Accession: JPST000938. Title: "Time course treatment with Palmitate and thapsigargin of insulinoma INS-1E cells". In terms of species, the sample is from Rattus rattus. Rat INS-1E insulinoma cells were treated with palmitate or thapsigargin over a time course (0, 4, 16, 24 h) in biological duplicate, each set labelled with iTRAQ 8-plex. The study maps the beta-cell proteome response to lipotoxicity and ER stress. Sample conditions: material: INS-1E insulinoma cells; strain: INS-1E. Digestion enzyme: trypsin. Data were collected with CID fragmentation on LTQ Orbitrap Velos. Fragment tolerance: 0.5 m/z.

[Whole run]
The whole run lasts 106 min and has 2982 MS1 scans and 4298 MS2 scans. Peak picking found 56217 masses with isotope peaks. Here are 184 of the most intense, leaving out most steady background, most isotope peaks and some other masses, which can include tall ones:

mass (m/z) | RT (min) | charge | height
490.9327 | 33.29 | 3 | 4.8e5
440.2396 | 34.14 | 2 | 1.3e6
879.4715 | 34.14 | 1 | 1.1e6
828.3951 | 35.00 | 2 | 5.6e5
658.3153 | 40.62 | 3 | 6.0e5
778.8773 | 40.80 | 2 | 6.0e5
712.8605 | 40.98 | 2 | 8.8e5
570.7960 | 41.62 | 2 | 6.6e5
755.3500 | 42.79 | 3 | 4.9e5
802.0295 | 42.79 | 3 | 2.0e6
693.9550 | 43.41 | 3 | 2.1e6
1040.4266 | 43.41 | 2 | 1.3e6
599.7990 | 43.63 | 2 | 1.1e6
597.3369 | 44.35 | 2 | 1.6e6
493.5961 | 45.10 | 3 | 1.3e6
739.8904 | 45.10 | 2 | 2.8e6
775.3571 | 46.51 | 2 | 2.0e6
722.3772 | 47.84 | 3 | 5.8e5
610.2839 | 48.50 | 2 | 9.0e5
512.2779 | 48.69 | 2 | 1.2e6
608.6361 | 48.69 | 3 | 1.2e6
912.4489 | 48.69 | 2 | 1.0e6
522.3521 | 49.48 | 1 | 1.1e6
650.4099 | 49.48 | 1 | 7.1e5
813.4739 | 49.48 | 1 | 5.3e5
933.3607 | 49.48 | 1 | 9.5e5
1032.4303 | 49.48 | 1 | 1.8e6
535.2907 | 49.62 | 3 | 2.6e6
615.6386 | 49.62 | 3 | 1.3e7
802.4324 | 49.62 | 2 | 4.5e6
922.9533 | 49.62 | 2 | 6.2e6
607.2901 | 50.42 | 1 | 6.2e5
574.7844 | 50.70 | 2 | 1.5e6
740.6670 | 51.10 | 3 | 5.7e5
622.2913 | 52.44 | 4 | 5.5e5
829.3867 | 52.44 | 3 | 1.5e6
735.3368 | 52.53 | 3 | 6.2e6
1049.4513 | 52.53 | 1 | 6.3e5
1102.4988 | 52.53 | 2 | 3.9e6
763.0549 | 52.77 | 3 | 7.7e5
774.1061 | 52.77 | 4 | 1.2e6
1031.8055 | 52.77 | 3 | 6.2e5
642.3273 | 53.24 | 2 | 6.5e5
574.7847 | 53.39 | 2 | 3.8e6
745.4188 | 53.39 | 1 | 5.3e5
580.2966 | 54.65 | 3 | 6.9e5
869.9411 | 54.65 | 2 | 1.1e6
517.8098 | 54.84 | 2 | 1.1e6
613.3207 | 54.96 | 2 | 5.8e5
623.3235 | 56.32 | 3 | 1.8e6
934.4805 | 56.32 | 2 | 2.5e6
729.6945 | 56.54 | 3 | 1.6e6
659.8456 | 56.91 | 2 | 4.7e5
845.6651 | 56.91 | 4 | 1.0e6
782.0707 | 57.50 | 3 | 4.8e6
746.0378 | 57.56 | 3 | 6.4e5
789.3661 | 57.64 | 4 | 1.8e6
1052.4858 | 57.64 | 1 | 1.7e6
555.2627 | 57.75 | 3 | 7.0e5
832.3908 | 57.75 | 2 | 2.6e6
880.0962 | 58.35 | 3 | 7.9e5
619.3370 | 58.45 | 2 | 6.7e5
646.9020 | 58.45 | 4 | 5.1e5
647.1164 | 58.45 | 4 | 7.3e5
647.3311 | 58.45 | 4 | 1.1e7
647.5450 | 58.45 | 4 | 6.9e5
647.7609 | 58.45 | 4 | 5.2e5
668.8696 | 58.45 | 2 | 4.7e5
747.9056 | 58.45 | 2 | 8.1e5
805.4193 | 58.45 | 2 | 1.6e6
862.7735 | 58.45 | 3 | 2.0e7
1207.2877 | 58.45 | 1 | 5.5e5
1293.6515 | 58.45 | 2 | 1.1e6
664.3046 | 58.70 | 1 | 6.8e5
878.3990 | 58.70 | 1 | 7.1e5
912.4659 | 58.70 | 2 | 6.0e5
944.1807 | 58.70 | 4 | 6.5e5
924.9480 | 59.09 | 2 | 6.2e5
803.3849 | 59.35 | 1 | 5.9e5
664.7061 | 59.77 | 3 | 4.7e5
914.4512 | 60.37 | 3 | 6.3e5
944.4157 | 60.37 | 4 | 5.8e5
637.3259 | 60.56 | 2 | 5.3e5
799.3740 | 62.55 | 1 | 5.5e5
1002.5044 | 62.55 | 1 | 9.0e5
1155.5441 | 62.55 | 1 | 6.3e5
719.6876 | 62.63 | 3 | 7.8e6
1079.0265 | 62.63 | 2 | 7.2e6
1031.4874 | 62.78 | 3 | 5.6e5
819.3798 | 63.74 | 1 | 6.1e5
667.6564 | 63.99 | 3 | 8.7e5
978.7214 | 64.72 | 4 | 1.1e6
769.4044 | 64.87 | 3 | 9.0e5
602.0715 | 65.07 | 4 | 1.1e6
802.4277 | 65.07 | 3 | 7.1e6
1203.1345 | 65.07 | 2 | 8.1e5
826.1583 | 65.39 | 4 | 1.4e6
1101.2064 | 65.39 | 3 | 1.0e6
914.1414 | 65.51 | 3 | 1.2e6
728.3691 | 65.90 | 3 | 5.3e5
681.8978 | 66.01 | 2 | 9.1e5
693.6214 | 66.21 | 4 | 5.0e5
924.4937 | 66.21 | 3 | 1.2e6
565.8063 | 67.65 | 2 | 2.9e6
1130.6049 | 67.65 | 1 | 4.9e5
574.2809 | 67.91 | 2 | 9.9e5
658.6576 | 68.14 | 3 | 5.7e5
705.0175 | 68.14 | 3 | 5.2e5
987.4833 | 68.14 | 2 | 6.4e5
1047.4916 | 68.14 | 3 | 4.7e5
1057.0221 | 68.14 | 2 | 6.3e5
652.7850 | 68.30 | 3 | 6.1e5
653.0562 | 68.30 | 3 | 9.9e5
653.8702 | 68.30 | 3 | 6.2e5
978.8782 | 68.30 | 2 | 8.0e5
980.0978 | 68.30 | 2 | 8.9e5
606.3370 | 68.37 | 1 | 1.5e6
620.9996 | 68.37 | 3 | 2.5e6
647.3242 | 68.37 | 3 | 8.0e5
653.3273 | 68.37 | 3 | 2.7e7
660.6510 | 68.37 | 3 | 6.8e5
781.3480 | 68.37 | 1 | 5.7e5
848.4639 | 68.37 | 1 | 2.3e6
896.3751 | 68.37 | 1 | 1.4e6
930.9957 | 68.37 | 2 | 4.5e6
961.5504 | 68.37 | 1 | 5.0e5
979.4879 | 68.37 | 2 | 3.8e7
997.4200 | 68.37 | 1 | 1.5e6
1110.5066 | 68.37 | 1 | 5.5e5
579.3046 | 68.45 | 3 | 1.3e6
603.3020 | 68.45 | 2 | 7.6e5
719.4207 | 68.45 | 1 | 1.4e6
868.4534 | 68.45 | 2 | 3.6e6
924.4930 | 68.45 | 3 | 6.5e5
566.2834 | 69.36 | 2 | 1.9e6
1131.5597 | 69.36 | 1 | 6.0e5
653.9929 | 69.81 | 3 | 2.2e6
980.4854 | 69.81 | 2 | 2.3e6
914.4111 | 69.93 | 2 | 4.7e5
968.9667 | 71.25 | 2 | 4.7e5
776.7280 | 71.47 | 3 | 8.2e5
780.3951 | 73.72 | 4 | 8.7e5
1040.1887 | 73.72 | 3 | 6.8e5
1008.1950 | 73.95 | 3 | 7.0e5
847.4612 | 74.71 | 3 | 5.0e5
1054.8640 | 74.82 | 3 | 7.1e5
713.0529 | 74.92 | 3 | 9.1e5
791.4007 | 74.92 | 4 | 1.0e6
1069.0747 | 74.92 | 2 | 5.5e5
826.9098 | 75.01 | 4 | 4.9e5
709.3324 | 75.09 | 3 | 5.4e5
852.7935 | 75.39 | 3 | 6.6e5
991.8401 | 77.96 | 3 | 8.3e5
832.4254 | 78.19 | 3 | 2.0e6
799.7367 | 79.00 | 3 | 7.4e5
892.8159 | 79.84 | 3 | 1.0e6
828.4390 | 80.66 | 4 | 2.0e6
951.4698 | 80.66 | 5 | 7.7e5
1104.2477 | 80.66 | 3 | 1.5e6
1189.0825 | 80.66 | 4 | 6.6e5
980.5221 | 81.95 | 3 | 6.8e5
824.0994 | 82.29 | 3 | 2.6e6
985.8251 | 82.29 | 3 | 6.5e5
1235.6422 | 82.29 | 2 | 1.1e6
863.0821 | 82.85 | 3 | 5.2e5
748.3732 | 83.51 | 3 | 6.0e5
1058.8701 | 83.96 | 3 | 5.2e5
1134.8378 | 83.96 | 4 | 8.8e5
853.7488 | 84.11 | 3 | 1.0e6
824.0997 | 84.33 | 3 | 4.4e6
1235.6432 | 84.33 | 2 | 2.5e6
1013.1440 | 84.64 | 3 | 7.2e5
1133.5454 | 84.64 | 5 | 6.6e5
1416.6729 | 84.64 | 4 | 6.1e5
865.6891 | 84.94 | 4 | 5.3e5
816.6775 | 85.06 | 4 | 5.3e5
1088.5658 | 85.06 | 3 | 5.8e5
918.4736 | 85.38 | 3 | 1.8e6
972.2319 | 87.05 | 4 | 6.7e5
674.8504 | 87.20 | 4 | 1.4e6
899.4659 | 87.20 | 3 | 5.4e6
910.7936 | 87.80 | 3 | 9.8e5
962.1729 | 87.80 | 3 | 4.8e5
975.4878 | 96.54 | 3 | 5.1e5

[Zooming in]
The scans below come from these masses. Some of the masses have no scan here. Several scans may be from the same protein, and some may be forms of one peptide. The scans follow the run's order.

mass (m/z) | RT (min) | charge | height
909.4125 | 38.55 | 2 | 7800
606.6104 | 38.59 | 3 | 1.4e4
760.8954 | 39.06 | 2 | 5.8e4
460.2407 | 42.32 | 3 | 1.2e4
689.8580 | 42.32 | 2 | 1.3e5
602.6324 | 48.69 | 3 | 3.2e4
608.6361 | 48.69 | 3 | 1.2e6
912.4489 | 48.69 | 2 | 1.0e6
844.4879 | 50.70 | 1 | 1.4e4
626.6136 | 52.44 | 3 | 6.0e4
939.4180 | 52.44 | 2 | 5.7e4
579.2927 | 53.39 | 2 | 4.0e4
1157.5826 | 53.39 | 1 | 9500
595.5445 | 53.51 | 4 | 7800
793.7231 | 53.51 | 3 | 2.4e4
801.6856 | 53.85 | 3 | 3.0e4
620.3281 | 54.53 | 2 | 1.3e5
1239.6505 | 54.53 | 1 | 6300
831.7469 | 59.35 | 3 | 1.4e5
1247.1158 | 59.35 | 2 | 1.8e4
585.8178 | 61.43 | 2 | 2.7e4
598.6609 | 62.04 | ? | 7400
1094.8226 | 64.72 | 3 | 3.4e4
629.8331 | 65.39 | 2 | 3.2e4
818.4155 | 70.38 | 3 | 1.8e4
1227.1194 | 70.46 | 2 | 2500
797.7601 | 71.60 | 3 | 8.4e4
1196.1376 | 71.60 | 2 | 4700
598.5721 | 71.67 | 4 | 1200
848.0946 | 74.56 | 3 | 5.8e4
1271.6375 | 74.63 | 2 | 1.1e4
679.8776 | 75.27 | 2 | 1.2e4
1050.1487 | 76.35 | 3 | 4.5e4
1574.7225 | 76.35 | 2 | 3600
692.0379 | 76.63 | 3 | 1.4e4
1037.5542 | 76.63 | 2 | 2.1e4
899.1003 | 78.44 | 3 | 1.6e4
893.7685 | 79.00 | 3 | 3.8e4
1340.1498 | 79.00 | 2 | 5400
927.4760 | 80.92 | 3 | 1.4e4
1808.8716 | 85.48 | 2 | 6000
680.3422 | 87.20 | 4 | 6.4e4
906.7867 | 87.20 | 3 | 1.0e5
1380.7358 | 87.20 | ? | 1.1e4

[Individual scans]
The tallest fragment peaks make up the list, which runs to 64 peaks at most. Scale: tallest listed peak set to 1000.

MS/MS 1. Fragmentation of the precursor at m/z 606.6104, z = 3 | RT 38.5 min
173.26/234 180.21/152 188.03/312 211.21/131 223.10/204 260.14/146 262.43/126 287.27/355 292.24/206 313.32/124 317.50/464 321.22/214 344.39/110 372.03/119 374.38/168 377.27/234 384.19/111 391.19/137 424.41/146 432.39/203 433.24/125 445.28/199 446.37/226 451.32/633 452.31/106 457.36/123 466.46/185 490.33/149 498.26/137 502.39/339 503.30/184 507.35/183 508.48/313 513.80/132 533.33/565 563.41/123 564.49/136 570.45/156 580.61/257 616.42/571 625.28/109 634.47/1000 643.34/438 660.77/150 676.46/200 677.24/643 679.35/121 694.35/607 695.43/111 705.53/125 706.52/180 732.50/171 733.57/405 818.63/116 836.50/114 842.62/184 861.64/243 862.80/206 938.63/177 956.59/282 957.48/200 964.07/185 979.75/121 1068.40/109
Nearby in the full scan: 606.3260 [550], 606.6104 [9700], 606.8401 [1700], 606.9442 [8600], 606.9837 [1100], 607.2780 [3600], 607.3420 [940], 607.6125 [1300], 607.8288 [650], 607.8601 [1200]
Hits:
* (itraq8)-DITVEDM(ox)NEM(ox)ER [0.95]
Peak identities:
- 451.32: y3
- 452.31: y3+i
- 533.33: b2
- 616.42: b3-18
- 634.47: b3
- 643.34: y10^2
- 694.35: y5
- 695.43: y5+i
- 733.57: b4
- 956.59: y7
- 957.48: y7+i

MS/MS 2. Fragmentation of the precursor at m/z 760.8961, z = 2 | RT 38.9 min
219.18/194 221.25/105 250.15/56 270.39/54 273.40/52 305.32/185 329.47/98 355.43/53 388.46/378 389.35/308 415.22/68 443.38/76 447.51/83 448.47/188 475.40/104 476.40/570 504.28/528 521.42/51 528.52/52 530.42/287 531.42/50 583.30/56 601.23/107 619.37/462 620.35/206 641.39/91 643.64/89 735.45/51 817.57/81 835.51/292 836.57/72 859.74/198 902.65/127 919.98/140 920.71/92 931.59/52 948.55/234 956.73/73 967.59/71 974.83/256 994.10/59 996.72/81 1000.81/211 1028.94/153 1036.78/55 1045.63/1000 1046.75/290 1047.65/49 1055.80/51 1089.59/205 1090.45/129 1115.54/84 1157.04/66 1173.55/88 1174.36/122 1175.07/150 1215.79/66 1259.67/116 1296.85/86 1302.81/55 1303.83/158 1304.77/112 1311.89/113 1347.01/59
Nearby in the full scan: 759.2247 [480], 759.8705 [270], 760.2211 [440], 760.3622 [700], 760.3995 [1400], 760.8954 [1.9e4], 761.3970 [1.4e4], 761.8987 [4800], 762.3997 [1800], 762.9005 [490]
Hits: no confident match

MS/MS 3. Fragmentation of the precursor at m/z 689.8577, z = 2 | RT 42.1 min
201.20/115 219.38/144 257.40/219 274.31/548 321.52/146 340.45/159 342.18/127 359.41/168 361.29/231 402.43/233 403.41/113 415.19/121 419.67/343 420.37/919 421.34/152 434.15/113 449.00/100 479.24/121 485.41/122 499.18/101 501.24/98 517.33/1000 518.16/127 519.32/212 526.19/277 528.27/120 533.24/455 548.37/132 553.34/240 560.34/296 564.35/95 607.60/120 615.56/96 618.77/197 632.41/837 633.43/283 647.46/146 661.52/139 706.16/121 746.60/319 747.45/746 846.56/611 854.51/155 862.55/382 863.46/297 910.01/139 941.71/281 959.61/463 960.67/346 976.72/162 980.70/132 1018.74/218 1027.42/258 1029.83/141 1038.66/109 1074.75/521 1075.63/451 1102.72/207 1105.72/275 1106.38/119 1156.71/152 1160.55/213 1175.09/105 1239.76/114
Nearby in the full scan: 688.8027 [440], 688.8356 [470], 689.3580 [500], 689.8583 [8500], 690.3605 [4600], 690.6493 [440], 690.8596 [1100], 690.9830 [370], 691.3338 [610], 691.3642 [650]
Hits:
* (itraq8)-DIVDDNEVR [0.99]
Peak identities:
- 274.31: y2
- 420.37: b1
- 421.34: b1+i
- 517.33: y4
- 518.16: y4+i
- 533.24: b2
- 632.41: y5
- 633.43: y5+i
- 747.45: y6
- 846.56: y7
- 862.55: b5
- 959.61: y8
- 960.67: y8+i
- 976.72: b6
- 1105.72: b7

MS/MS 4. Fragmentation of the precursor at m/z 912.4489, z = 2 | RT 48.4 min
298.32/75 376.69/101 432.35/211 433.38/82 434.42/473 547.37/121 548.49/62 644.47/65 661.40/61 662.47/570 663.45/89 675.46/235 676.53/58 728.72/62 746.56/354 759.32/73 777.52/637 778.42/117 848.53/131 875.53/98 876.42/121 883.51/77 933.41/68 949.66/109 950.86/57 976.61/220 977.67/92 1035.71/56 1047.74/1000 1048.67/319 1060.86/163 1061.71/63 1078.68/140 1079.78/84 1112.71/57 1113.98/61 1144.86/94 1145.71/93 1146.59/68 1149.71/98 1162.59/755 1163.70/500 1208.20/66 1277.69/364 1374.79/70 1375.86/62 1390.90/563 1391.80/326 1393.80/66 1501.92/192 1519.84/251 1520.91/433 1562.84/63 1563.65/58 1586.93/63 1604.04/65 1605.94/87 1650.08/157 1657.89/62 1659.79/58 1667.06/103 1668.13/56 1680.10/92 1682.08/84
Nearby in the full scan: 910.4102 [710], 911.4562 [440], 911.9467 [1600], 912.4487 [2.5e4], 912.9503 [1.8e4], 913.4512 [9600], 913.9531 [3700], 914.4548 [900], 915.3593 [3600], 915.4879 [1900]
Hits:
* (itraq8)-ELDDATEANEGLSR [0.99]
Peak identities:
- 432.35: y4
- 433.38: y4+i
- 434.42: b1
- 547.37: b2
- 644.47: b3-18
- 662.47: b3
- 663.45: b3+i
- 675.46: y6
- 676.53: y6+i
- 746.56: y7
- 777.52: b4
- 778.42: b4+i
- 848.53: b5
- 875.53: y8
- 949.66: b6
- 976.61: y9
- 977.67: y9+i
- 1047.74: y10
- 1048.67: y10+i
- 1078.68: b7
- 1079.78: b7+i
- 1149.71: b8
- 1162.59: y11
- 1163.70: y11+i
- 1277.69: y12
- 1374.79: b10-18
- 1390.90: y13
- 1391.80: y13+i
- 1562.84: b12
- 1563.65: b12+i
- 1650.08: b13

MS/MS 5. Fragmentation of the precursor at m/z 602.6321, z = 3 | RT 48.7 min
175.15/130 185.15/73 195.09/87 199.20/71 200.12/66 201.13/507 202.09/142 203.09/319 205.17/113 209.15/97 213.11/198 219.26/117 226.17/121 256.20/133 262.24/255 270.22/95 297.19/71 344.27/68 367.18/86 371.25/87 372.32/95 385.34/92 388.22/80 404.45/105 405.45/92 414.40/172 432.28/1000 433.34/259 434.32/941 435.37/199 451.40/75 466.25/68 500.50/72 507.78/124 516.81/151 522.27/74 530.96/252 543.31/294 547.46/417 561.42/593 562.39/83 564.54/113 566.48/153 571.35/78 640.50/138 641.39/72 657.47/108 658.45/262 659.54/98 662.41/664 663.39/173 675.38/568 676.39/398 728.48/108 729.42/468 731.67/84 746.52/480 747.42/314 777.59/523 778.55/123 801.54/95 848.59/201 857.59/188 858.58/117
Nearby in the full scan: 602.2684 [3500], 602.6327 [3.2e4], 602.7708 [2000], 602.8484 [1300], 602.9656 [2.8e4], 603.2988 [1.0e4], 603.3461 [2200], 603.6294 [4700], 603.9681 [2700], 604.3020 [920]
Relative to scan 4, the neutral mass is about 18.01 Da lighter. The peaks in common include scan 4's b1, b2, b3, b4, b5, y4, y6 and y7.
Hits:
* (itraq8)-ELDDAT(-h2o)EANEGLSR [0.75]
* (itraq8)-ELDDATE(-h2o)ANEGLSR [0.10]
Too few site-determining ions to place the modification firmly.
Peak identities for the leading candidate:
- 175.15: y1
- 262.24: y2
- 432.28: y4
- 433.34: y4+i
- 434.32: b1
- 435.37: b1+i
- 530.96: b7^2
- 547.46: b2
- 561.42: y5
- 562.39: y5+i
- 566.48: b8^2
- 657.47: y6-18
- 658.45: y6-17
- 659.54: y6-17+i
- 662.41: b3
- 663.39: b3+i
- 675.38: y6
- 728.48: y7-18
- 746.52: y7
- 777.59: b4
- 778.55: b4+i
- 848.59: b5

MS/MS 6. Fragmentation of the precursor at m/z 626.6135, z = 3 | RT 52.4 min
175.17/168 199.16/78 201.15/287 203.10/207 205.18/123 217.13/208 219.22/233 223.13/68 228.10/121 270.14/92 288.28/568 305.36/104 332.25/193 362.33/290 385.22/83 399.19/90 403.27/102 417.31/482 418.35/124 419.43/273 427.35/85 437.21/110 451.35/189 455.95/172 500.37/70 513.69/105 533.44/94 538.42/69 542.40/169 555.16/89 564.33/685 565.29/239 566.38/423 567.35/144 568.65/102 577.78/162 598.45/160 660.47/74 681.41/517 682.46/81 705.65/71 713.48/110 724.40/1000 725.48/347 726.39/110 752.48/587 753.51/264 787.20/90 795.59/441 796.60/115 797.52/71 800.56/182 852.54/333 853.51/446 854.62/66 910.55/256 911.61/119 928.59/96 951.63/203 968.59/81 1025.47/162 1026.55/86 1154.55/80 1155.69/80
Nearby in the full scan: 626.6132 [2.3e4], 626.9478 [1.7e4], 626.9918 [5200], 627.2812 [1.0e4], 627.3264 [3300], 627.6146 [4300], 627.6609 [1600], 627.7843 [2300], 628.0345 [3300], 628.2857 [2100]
Hits:
* (itraq8)-GGFDATDDAC(cam)M(ox)ELR [0.99]
Peak identities:
- 175.17: y1
- 288.28: y2
- 362.33: b1
- 417.31: y3
- 418.35: y3+i
- 419.43: b2
- 455.95: y7^2
- 533.44: b8-18^2
- 538.42: a3
- 542.40: b8^2
- 564.33: y4
- 565.29: y4+i
- 566.38: b3
- 567.35: b3+i
- 577.78: b9^2
- 681.41: b4
- 682.46: b4+i
- 724.40: y5
- 725.48: y5+i
- 752.48: b5
- 753.51: b5+i
- 795.59: y6 or b12^2
- 852.54: b13^2
- 853.51: b6
- 854.62: b6+i
- 910.55: y7
- 911.61: y7+i
- 968.59: b7
- 1025.47: y8
- 1026.55: y8+i
- 1154.55: b9

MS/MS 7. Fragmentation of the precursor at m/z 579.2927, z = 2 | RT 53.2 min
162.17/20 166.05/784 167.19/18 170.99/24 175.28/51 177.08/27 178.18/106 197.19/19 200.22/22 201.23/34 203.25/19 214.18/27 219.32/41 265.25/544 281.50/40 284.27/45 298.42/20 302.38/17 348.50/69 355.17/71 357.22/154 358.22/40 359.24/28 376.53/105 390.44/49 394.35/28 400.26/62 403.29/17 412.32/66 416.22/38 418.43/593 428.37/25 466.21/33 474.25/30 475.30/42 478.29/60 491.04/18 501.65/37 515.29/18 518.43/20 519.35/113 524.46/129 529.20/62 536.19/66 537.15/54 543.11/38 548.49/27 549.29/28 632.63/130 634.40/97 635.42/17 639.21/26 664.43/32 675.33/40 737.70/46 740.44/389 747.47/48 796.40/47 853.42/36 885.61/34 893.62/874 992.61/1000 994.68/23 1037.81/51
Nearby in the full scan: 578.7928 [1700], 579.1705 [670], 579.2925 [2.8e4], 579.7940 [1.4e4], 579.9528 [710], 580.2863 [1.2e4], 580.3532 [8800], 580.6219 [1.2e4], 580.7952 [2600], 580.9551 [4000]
Hits:
* (itraq8)-LTDC(cam)VVM(ox) [0.85]
Peak identities:
- 166.05: y1
- 265.25: y2
- 390.44: a1
- 418.43: b1
- 519.35: b2
- 524.46: y4
- 634.40: b3
- 635.42: b3+i
- 740.44: y6
- 893.62: b5
- 992.61: b6

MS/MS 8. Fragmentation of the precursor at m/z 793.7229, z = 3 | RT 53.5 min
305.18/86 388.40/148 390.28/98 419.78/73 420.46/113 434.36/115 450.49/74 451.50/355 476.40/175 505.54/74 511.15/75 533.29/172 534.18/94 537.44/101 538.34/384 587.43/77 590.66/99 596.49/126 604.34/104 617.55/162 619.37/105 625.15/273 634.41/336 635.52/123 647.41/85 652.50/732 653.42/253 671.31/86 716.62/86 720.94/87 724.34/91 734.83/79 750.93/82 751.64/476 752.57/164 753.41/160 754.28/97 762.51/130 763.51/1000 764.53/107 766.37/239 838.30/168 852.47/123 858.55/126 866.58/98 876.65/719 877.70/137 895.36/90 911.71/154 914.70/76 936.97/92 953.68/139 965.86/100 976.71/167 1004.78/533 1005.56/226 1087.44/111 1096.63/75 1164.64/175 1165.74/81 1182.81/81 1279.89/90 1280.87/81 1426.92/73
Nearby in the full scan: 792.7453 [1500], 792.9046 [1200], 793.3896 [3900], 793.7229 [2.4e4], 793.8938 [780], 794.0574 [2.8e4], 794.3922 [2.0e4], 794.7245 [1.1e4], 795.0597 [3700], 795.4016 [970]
Hits:
* (itraq8)-DLTEIQC(cam)DM(ox)SDVNSK(itraq8) [0.99]
Peak identities:
- 420.46: b1
- 451.50: y1
- 505.54: a2
- 533.29: b2
- 538.34: y2
- 634.41: b3
- 635.52: b3+i
- 652.50: y3
- 653.42: y3+i
- 751.64: y4
- 763.51: b4
- 764.53: b4+i
- 858.55: b5-18
- 866.58: y5
- 876.65: b5
- 877.70: b5+i
- 953.68: y6
- 976.71: a6
- 1004.78: b6
- 1164.64: b7
- 1165.74: b7+i
- 1279.89: b8
- 1280.87: b8+i
- 1426.92: b9

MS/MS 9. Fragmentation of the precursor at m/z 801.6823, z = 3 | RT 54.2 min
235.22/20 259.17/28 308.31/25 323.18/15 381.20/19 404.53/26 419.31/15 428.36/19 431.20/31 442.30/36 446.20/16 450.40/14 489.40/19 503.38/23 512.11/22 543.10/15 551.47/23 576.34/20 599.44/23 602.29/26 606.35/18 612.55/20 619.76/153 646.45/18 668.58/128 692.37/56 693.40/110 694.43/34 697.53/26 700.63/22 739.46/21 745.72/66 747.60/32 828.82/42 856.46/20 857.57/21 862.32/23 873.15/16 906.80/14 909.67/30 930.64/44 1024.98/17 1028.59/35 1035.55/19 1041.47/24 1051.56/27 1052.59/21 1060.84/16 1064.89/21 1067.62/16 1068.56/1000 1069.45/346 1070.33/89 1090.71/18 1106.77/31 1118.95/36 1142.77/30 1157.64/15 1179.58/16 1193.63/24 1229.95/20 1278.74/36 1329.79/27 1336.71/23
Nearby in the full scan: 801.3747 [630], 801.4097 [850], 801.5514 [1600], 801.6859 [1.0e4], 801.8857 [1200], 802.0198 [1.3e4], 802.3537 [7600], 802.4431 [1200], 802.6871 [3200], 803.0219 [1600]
Hits:
* (itraq8)-M(ox)EQEDNLGVC(cam)ADQSSEDR [0.25]
Peak identities:
- 619.76: b8^2
- 668.58: y12^2 or b9^2
- 692.37: b3-17

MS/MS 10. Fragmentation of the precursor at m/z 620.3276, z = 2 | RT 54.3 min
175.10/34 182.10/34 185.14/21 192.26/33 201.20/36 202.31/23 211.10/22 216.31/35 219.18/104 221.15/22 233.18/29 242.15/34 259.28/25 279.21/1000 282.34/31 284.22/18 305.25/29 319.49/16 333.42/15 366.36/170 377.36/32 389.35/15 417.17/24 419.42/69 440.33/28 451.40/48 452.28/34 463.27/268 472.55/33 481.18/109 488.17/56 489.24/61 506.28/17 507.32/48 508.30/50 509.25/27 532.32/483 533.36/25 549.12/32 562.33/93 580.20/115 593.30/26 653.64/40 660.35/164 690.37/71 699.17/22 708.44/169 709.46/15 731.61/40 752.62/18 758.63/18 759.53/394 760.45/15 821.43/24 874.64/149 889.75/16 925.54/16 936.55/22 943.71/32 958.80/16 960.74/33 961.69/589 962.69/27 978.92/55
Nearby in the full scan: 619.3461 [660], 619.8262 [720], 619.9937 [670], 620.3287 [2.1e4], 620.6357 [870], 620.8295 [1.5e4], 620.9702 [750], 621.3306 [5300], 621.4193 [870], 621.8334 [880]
Hits:
* (itraq8)-NIQVDSPY [0.99]
Peak identities:
- 182.10: y1
- 279.21: y2
- 366.36: y3
- 419.42: b1
- 463.27: y4-18
- 481.18: y4
- 532.32: b2
- 533.36: b2+i
- 562.33: y5-18
- 580.20: y5
- 660.35: b3
- 690.37: y6-18
- 708.44: y6
- 709.46: y6+i
- 759.53: b4
- 760.45: b4+i
- 821.43: y7
- 874.64: b5
- 943.71: b6-18
- 961.69: b6
- 962.69: b6+i

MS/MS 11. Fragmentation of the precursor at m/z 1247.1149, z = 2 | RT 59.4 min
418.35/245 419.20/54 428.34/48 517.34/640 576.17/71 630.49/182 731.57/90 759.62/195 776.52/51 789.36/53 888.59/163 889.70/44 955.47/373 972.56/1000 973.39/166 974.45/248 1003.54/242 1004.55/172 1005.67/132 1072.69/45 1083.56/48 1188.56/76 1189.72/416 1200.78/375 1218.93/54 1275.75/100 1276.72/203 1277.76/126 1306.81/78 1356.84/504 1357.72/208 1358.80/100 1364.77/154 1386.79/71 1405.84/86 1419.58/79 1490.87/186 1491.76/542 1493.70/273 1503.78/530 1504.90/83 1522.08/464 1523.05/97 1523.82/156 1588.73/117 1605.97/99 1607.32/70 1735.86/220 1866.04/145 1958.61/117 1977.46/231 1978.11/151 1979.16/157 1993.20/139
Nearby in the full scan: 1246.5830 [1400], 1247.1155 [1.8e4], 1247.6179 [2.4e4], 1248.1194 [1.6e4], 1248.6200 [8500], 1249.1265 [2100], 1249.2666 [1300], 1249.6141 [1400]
Hits:
* (itraq8)-LVLEEDSQSSEPSPDLNSSR [0.99]
Peak identities:
- 418.35: b1
- 419.20: b1+i
- 517.34: b2
- 576.17: y5
- 630.49: b3
- 731.57: a4
- 759.62: b4
- 888.59: b5
- 889.70: b5+i
- 955.47: y9-17
- 972.56: y9
- 973.39: y9+i
- 1003.54: b6
- 1004.55: b6+i
- 1072.69: b7-18
- 1083.56: y10-18
- 1188.56: y11
- 1200.78: b8-18
- 1218.93: b8
- 1275.75: y12
- 1364.77: a10
- 1386.79: y13-17
- 1490.87: y14
- 1503.78: b11-18
- 1504.90: b11-18+i
- 1522.08: b11
- 1523.05: b11+i
- 1588.73: y15-17
- 1605.97: y15

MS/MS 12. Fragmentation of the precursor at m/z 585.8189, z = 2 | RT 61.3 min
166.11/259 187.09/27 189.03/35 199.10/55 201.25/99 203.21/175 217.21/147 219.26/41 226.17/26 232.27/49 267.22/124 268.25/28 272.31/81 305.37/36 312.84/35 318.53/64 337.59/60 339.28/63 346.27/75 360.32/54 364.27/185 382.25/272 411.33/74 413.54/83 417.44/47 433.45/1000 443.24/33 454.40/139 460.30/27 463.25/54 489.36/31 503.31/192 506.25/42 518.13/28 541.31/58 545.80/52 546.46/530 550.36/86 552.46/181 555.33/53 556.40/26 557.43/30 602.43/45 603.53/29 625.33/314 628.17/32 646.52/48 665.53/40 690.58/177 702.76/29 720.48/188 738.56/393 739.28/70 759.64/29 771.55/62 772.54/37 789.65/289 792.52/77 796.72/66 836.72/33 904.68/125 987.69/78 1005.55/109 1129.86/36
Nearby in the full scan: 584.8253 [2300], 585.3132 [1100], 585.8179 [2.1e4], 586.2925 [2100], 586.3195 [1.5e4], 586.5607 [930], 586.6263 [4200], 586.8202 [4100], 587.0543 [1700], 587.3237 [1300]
Hits:
* (itraq8)-QIGSVDTF [0.99]
Peak identities:
- 166.11: y1
- 267.22: y2
- 364.27: y3-18
- 382.25: y3
- 433.45: b1
- 463.25: y4-18
- 546.46: b2
- 550.36: y5-18
- 625.33: y6
- 690.58: b4
- 720.48: y7-18
- 738.56: y7
- 771.55: b5-18
- 789.65: b5
- 904.68: b6
- 987.69: b7-18
- 1005.55: b7

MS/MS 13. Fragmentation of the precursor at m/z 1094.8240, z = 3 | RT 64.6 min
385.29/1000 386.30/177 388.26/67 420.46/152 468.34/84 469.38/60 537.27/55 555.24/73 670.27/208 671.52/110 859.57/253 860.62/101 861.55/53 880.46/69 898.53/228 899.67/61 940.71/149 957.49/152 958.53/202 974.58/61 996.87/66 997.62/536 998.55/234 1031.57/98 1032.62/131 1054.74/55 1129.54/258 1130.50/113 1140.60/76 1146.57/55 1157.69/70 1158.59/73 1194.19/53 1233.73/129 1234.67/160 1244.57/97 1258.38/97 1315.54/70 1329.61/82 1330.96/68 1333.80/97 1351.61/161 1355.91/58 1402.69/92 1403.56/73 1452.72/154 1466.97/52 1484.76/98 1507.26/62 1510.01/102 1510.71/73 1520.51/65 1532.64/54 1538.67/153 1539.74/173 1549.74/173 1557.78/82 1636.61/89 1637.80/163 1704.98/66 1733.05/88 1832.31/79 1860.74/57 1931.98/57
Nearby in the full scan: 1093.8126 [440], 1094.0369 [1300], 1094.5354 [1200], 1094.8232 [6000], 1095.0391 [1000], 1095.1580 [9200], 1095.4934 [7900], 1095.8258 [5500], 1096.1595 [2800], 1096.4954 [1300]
Hits:
* (itraq8)-YSDVEVPASVTGHSFASDGDSGTC(cam)S(ph)PLR [0.70]
* (itraq8)-YSDVEVPASVTGHSFASDGDSGT(ph)C(cam)SPLR [0.15]
* (itraq8)-YSDVEVPASVTGHSFASDGDS(ph)GTC(cam)SPLR [0.10]
Too few site-determining ions to place the modification firmly.
Peak identities for the leading candidate:
- 385.29: y3
- 386.30: y3+i
- 468.34: b1
- 555.24: b2
- 670.27: b3
- 859.57: y8-98
- 860.62: y8-98+i
- 880.46: b5-18
- 898.53: b5
- 899.67: b5+i
- 957.49: y8
- 974.58: y9-98
- 997.62: b6
- 998.55: b6+i
- 1031.57: y10-98
- 1129.54: y10
- 1130.50: y10+i
- 1146.57: y11-98
- 1233.73: y12-98
- 1234.67: b9-18
- 1244.57: y11
- 1315.54: y26-98^2
- 1333.80: b10-18
- 1351.61: b10
- 1355.91: y26-18^2
- 1402.69: y13
- 1403.56: y13+i
- 1452.72: b11
- 1510.01: b12
- 1532.64: y14-17
- 1538.67: y15-98
- 1539.74: y15-98+i
- 1549.74: y14
- 1636.61: y15
- 1931.98: y18

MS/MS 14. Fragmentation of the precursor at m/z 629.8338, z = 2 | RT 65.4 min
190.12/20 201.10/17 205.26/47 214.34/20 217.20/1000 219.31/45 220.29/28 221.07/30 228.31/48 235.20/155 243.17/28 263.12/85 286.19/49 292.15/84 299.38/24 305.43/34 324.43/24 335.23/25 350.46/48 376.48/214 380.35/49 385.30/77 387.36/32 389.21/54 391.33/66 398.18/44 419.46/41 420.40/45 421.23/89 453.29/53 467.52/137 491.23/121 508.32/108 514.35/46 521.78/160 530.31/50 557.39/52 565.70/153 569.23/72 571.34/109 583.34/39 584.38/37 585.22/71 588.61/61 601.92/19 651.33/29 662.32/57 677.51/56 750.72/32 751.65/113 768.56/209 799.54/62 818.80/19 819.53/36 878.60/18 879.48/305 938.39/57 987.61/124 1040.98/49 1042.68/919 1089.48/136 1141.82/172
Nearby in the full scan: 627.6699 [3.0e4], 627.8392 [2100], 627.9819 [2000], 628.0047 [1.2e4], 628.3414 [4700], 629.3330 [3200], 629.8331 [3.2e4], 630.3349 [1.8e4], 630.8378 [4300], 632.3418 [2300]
Hits:
* (itraq8)-ADPYQYVV [0.99]
Peak identities:
- 217.20: y2
- 376.48: b1
- 380.35: y3
- 491.23: b2
- 508.32: y4
- 588.61: b3
- 751.65: b4
- 768.56: y6
- 879.48: b5
- 1042.68: b6
- 1141.82: b7

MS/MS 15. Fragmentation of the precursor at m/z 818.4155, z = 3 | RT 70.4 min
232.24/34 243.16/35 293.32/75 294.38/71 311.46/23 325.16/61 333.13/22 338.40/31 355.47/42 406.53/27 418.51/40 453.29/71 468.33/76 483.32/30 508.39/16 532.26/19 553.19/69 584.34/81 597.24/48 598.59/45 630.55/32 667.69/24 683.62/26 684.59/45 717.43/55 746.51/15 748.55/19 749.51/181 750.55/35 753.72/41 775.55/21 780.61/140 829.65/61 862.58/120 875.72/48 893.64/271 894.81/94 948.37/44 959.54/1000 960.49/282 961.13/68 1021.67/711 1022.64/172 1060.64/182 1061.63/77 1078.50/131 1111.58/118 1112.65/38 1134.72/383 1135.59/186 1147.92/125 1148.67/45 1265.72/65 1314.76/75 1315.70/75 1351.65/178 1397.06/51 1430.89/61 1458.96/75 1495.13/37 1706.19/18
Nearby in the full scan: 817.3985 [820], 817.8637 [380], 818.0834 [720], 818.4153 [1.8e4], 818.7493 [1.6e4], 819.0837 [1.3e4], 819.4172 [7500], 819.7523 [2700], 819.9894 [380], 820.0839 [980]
Hits:
* (itraq8)-TNM(ox)LLQLDGSTPIC(cam)EDIGR [0.99]
Peak identities:
- 232.24: y2
- 406.53: b1
- 749.51: y6
- 750.55: y6+i
- 780.61: b4
- 862.58: y7
- 875.72: b5-18
- 893.64: b5
- 894.81: b5+i
- 959.54: y8
- 960.49: y8+i
- 1021.67: b6
- 1022.64: b6+i
- 1060.64: y9
- 1061.63: y9+i
- 1111.58: b17^2
- 1134.72: b7
- 1135.59: b7+i
- 1147.92: y10

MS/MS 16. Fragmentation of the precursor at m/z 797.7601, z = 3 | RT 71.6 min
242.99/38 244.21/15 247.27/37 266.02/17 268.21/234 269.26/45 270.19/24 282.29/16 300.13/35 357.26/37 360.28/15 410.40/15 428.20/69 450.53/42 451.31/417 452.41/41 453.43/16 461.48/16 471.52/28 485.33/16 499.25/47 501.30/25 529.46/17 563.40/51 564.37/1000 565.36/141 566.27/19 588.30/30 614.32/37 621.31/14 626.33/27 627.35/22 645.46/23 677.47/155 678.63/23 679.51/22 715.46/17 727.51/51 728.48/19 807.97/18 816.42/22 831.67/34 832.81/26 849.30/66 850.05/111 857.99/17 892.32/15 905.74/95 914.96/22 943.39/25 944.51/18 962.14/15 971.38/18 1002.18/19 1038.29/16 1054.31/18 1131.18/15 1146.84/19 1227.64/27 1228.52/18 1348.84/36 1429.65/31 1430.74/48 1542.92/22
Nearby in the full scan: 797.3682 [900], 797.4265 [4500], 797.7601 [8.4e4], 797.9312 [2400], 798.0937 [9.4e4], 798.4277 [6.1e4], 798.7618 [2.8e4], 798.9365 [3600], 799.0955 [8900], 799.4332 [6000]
Hits:
* (ac)-AEGGAADLDTQRSDIATLLK(itraq8) [0.99]
Peak identities:
- 242.99: b2
- 300.13: b3
- 357.26: b4
- 428.20: b5
- 451.31: y1
- 452.41: y1+i
- 499.25: b6
- 564.37: y2
- 565.36: y2+i
- 677.47: y3
- 678.63: y3+i
- 727.51: b8
- 728.48: b8+i
- 831.67: y5-18
- 905.74: b18-18^2
- 943.39: b10
- 944.51: b10+i
- 1227.64: b12
- 1228.52: b12+i
- 1429.65: b14
- 1542.92: b15

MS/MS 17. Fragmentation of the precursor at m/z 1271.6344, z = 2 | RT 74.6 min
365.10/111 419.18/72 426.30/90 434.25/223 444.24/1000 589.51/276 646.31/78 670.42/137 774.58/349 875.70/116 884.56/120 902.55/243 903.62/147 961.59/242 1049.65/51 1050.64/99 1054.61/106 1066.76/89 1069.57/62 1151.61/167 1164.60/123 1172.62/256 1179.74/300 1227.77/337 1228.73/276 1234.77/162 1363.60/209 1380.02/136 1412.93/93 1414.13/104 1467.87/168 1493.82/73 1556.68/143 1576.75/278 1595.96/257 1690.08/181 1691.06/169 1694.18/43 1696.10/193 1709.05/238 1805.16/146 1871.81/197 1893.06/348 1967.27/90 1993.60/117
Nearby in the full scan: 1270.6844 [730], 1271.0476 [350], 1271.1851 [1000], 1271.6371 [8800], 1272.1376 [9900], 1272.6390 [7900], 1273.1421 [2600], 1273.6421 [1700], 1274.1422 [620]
Hits:
* (itraq8)-EVLQEYIAGADTIM(ox)EDPATR [0.90]
Peak identities:
- 426.30: y4-18
- 434.25: b1
- 444.24: y4
- 646.31: b3
- 670.42: y6-18
- 774.58: b4
- 875.70: a5
- 1066.76: b6
- 1151.61: a7
- 1164.60: y10
- 1179.74: b7
- 1363.60: y13
- 1493.82: b11
- 1576.75: b12-18
- 1690.08: b13-18
- 1691.06: b13-18+i

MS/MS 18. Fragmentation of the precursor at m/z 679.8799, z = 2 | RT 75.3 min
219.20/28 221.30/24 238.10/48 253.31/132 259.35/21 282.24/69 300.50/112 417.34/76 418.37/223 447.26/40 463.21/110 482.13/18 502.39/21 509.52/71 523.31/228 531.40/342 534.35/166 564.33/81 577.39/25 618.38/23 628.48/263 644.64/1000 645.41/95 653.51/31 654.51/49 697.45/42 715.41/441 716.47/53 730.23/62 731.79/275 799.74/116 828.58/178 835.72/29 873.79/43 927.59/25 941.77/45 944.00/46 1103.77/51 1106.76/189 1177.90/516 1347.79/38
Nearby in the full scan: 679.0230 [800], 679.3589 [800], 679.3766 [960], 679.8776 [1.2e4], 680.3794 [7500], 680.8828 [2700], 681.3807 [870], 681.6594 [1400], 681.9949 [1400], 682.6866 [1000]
Hits:
* (itraq8)-LIISPDYAY [0.99]
Peak identities:
- 253.31: y2
- 418.37: b1
- 531.40: y4
- 628.48: y5
- 644.64: b3
- 697.45: y6-18
- 715.41: y6
- 716.47: y6+i
- 731.79: b4
- 828.58: y7
- 941.77: y8
- 1106.76: b7
- 1177.90: b8

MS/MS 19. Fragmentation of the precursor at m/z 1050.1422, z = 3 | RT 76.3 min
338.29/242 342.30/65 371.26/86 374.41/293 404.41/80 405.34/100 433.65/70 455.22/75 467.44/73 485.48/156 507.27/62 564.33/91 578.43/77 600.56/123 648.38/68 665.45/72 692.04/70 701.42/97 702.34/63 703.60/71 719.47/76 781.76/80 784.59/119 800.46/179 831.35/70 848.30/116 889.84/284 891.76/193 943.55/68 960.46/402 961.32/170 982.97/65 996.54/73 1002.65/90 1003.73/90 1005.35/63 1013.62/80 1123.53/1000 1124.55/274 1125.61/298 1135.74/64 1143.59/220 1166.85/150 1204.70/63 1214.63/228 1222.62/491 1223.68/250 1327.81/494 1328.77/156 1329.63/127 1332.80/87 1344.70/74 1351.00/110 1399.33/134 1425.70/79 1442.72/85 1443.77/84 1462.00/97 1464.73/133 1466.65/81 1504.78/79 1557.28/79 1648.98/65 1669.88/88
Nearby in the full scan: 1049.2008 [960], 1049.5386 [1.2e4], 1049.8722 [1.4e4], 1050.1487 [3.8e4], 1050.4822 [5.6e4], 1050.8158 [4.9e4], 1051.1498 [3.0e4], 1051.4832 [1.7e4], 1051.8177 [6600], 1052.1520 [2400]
Hits:
* (itraq8)-C(cam)ISDESFALDNQNQVYC(cam)VTDFYR [0.99]
Peak identities:
- 338.29: y2
- 467.44: y3-18
- 485.48: y3
- 578.43: b2
- 648.38: b3-17
- 665.45: b3
- 701.42: y5
- 800.46: y6
- 943.55: y7-17
- 960.46: y7
- 961.32: y7+i
- 996.54: b6
- 1013.62: b15^2
- 1123.53: y8
- 1124.55: y8+i
- 1125.61: b7-18
- 1143.59: b7
- 1204.70: y9-18
- 1214.63: b8
- 1222.62: y9
- 1223.68: y9+i
- 1327.81: b9
- 1328.77: b9+i
- 1332.80: b20^2
- 1425.70: b10-17
- 1442.72: b10
- 1443.77: b10+i
- 1464.73: y11

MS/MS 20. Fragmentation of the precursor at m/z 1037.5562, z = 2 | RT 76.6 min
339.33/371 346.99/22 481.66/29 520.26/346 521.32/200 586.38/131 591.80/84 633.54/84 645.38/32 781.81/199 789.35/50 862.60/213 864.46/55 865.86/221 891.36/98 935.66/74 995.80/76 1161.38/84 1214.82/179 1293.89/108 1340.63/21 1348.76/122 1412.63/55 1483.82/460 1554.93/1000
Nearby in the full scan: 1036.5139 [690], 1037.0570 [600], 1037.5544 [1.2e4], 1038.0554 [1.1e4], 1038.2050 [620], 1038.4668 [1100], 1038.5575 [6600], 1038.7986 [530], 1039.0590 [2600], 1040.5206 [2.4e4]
Hits:
* (itraq8)-YTIVVSATASDAAPLQY [0.85]
Peak identities:
- 520.26: y4
- 645.38: y6-17
- 781.81: b4
- 862.60: b5-18
- 864.46: y8
- 935.66: y9
- 1293.89: y13
- 1412.63: b11
- 1483.82: b12
- 1554.93: b13

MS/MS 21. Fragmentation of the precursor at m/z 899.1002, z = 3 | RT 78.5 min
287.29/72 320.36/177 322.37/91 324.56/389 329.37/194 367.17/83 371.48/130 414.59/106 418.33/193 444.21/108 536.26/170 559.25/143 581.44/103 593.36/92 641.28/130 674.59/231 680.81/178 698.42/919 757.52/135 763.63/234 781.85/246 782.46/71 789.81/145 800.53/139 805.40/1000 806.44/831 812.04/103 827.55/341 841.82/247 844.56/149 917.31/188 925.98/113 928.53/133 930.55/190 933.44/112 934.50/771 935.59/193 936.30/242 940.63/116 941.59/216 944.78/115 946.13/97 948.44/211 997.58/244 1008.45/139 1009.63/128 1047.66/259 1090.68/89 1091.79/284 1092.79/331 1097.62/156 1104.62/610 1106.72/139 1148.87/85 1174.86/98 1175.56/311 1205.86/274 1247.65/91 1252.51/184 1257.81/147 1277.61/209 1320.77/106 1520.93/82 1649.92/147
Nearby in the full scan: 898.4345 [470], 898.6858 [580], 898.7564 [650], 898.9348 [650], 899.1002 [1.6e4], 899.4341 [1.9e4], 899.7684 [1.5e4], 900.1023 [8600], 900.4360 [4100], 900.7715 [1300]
Hits:
* (itraq8)-LYVTYFGGDEAAGLEP(ox)DLEC(cam)R [0.60]
Peak identities:
- 418.33: b1
- 581.44: b2
- 763.63: b4-18
- 805.40: y6
- 934.50: y7
- 935.59: y7+i
- 944.78: b5
- 946.13: b15^2
- 1008.45: y18^2
- 1047.66: y8
- 1091.79: b6
- 1104.62: y9
- 1148.87: b7
- 1175.56: y10
- 1205.86: b8
- 1320.77: b9
- 1520.93: b11

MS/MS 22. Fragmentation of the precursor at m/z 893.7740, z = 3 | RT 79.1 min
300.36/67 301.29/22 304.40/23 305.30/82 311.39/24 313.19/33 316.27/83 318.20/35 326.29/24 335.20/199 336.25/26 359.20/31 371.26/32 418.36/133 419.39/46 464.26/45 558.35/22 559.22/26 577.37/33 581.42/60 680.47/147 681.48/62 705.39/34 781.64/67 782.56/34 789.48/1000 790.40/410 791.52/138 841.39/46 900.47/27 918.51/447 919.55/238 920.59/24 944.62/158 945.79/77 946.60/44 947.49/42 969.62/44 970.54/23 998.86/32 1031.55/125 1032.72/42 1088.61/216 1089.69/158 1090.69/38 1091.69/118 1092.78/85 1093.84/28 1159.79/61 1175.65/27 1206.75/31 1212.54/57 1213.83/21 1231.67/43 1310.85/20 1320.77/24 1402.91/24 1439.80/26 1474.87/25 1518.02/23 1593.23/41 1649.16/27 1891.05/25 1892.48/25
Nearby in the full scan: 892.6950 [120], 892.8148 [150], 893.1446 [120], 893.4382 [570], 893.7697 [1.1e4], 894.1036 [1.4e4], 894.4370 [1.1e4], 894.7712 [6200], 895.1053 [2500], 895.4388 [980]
Hits:
* (itraq8)-LYVTYFGGDEAAGLEPDLEC(cam)R [0.90]
Peak identities:
- 318.20: y2-17
- 335.20: y2
- 418.36: b1
- 419.39: b1+i
- 464.26: y3
- 577.37: y4
- 581.42: b2
- 680.47: b3 or y12^2
- 781.64: b4
- 782.56: b4+i
- 789.48: y6
- 790.40: y6+i
- 900.47: y7-18
- 918.51: y7
- 919.55: y7+i
- 944.62: b5
- 945.79: b5+i
- 1031.55: y8
- 1032.72: y8+i
- 1088.61: y9
- 1089.69: y9+i
- 1091.69: b6
- 1092.78: b6+i
- 1320.77: b9
- 1474.87: y13
- 1891.05: b15

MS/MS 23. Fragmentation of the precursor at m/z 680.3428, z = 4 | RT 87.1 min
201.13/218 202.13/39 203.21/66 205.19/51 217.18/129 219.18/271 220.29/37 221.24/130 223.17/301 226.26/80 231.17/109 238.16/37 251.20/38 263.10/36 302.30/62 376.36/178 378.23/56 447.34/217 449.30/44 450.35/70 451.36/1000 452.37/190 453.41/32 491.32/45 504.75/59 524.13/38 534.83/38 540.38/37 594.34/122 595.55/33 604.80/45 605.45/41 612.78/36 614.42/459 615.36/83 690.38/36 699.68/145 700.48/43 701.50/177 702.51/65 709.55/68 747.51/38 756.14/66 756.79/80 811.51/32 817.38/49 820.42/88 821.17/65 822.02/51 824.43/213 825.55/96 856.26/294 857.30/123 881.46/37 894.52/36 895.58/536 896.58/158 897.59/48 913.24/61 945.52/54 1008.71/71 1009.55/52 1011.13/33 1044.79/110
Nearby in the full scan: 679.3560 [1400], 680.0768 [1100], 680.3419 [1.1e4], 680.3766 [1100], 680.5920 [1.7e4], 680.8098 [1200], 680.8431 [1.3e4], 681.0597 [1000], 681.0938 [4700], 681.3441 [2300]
Hits:
* (itraq8)-AAFDDAIAELDTLSEESYK(itraq8) plus a sodium ion in place of a proton (+21.982 Da), site not determined [0.90]
Peak identities:
- 226.26: y1^2
- 376.36: b1
- 447.34: b2
- 451.36: y1
- 452.37: y1+i
- 491.32: y5^2
- 534.83: y6^2
- 594.34: b3
- 604.80: b9^2
- 614.42: y2
- 615.36: y2+i
- 699.68: y9^2
- 701.50: y3
- 702.51: y3+i
- 709.55: b4
- 756.14: y10^2
- 820.42: y11^2
- 824.43: b5
- 825.55: b5+i
- 856.26: y12^2
- 895.58: b6
- 896.58: b6+i
- 1008.71: b7

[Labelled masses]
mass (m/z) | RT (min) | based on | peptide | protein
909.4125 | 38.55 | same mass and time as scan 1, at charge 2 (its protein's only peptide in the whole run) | (itraq8)-DITVEDM(ox)NEM(ox)ER | Ccnyl1 (rests on one peptide)
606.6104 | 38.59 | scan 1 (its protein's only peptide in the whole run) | (itraq8)-DITVEDM(ox)NEM(ox)ER | Ccnyl1 (rests on one peptide)
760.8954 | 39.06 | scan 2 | unlabelled | -
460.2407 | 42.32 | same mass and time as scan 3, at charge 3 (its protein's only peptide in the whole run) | (itraq8)-DIVDDNEVR | Arid2 (rests on one peptide)
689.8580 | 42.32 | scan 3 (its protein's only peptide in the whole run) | (itraq8)-DIVDDNEVR | Arid2 (rests on one peptide)
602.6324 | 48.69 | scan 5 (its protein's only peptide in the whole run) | (itraq8)-ELDDAT(-h2o)EANEGLSR (site uncertain) | Myh10 (rests on one peptide)
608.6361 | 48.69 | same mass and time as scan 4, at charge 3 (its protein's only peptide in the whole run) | (itraq8)-ELDDATEANEGLSR | Myh10 (rests on one peptide)
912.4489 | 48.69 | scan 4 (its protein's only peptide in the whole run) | (itraq8)-ELDDATEANEGLSR | Myh10 (rests on one peptide)
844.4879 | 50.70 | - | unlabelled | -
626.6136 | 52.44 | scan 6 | (itraq8)-GGFDATDDAC(cam)M(ox)ELR | Baz1a
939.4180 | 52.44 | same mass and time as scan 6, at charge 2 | (itraq8)-GGFDATDDAC(cam)M(ox)ELR | Baz1a
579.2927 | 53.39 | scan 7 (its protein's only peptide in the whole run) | (itraq8)-LTDC(cam)VVM(ox) | Hnrnpa2b1 (or a close relative) (rests on one peptide)
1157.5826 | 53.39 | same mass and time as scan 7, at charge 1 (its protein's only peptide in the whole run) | (itraq8)-LTDC(cam)VVM(ox) | Hnrnpa2b1 (or a close relative) (rests on one peptide)
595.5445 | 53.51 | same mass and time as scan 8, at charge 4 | (itraq8)-DLTEIQC(cam)DM(ox)SDVNSK(itraq8) | Macf1
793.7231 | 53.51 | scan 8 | (itraq8)-DLTEIQC(cam)DM(ox)SDVNSK(itraq8) | Macf1
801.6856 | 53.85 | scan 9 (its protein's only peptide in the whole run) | (itraq8)-M(ox)EQEDNLGVC(cam)ADQSSEDR (only a guess) | Zfp697, if the peptide is right (rests on one peptide)
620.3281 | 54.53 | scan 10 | (itraq8)-NIQVDSPY | Rpn1
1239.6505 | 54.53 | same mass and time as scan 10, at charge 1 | (itraq8)-NIQVDSPY | Rpn1
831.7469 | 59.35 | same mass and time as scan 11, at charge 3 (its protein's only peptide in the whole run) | (itraq8)-LVLEEDSQSSEPSPDLNSSR | Terf2 (rests on one peptide)
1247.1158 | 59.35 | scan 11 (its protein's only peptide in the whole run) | (itraq8)-LVLEEDSQSSEPSPDLNSSR | Terf2 (rests on one peptide)
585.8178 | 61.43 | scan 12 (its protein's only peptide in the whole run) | (itraq8)-QIGSVDTF | Neu1 (rests on one peptide)
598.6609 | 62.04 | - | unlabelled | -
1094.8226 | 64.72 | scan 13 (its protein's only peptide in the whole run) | (itraq8)-YSDVEVPASVTGHSFASDGDSGTC(cam)S(ph)PLR (site uncertain) | Add1 (rests on one peptide)
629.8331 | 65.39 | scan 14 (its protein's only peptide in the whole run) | (itraq8)-ADPYQYVV | Zdhhc3 (rests on one peptide)
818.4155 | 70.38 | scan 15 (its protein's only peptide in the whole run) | (itraq8)-TNM(ox)LLQLDGSTPIC(cam)EDIGR | Pmpcb (rests on one peptide)
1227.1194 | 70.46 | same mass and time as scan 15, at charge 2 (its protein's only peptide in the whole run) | (itraq8)-TNM(ox)LLQLDGSTPIC(cam)EDIGR | Pmpcb (rests on one peptide)
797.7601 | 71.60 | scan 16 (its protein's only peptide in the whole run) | (ac)-AEGGAADLDTQRSDIATLLK(itraq8) | Usp15 (rests on one peptide)
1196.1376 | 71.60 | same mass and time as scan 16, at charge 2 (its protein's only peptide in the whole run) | (ac)-AEGGAADLDTQRSDIATLLK(itraq8) | Usp15 (rests on one peptide)
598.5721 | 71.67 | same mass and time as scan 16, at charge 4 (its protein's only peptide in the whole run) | (ac)-AEGGAADLDTQRSDIATLLK(itraq8) | Usp15 (rests on one peptide)
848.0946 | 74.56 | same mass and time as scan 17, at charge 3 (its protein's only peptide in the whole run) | (itraq8)-EVLQEYIAGADTIM(ox)EDPATR | Btaf1 (rests on one peptide)
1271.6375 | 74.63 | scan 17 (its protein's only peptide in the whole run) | (itraq8)-EVLQEYIAGADTIM(ox)EDPATR | Btaf1 (rests on one peptide)
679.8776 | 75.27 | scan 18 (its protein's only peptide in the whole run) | (itraq8)-LIISPDYAY | Fkbp1a (rests on one peptide)
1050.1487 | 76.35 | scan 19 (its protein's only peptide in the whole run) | (itraq8)-C(cam)ISDESFALDNQNQVYC(cam)VTDFYR | Fblim1 (rests on one peptide)
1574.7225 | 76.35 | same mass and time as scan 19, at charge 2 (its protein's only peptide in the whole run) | (itraq8)-C(cam)ISDESFALDNQNQVYC(cam)VTDFYR | Fblim1 (rests on one peptide)
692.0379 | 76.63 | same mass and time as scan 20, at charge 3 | (itraq8)-YTIVVSATASDAAPLQY | Atp5f1a
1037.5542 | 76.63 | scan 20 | (itraq8)-YTIVVSATASDAAPLQY | Atp5f1a
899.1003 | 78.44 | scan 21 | (itraq8)-LYVTYFGGDEAAGLEP(ox)DLEC(cam)R (uncertain) | Aars1, if the peptide is right
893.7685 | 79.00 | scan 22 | (itraq8)-LYVTYFGGDEAAGLEPDLEC(cam)R | Aars1
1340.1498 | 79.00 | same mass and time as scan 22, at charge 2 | (itraq8)-LYVTYFGGDEAAGLEPDLEC(cam)R | Aars1
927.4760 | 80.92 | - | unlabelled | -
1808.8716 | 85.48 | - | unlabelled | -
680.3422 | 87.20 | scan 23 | (itraq8)-AAFDDAIAELDTLSEESYK(itraq8) with a sodium ion in place of a proton (+21.982 Da); the site is not settled | Ywhae
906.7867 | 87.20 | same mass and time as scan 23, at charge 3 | (itraq8)-AAFDDAIAELDTLSEESYK(itraq8) + a sodium ion in place of a proton (+21.982 Da) (site open) | Ywhae
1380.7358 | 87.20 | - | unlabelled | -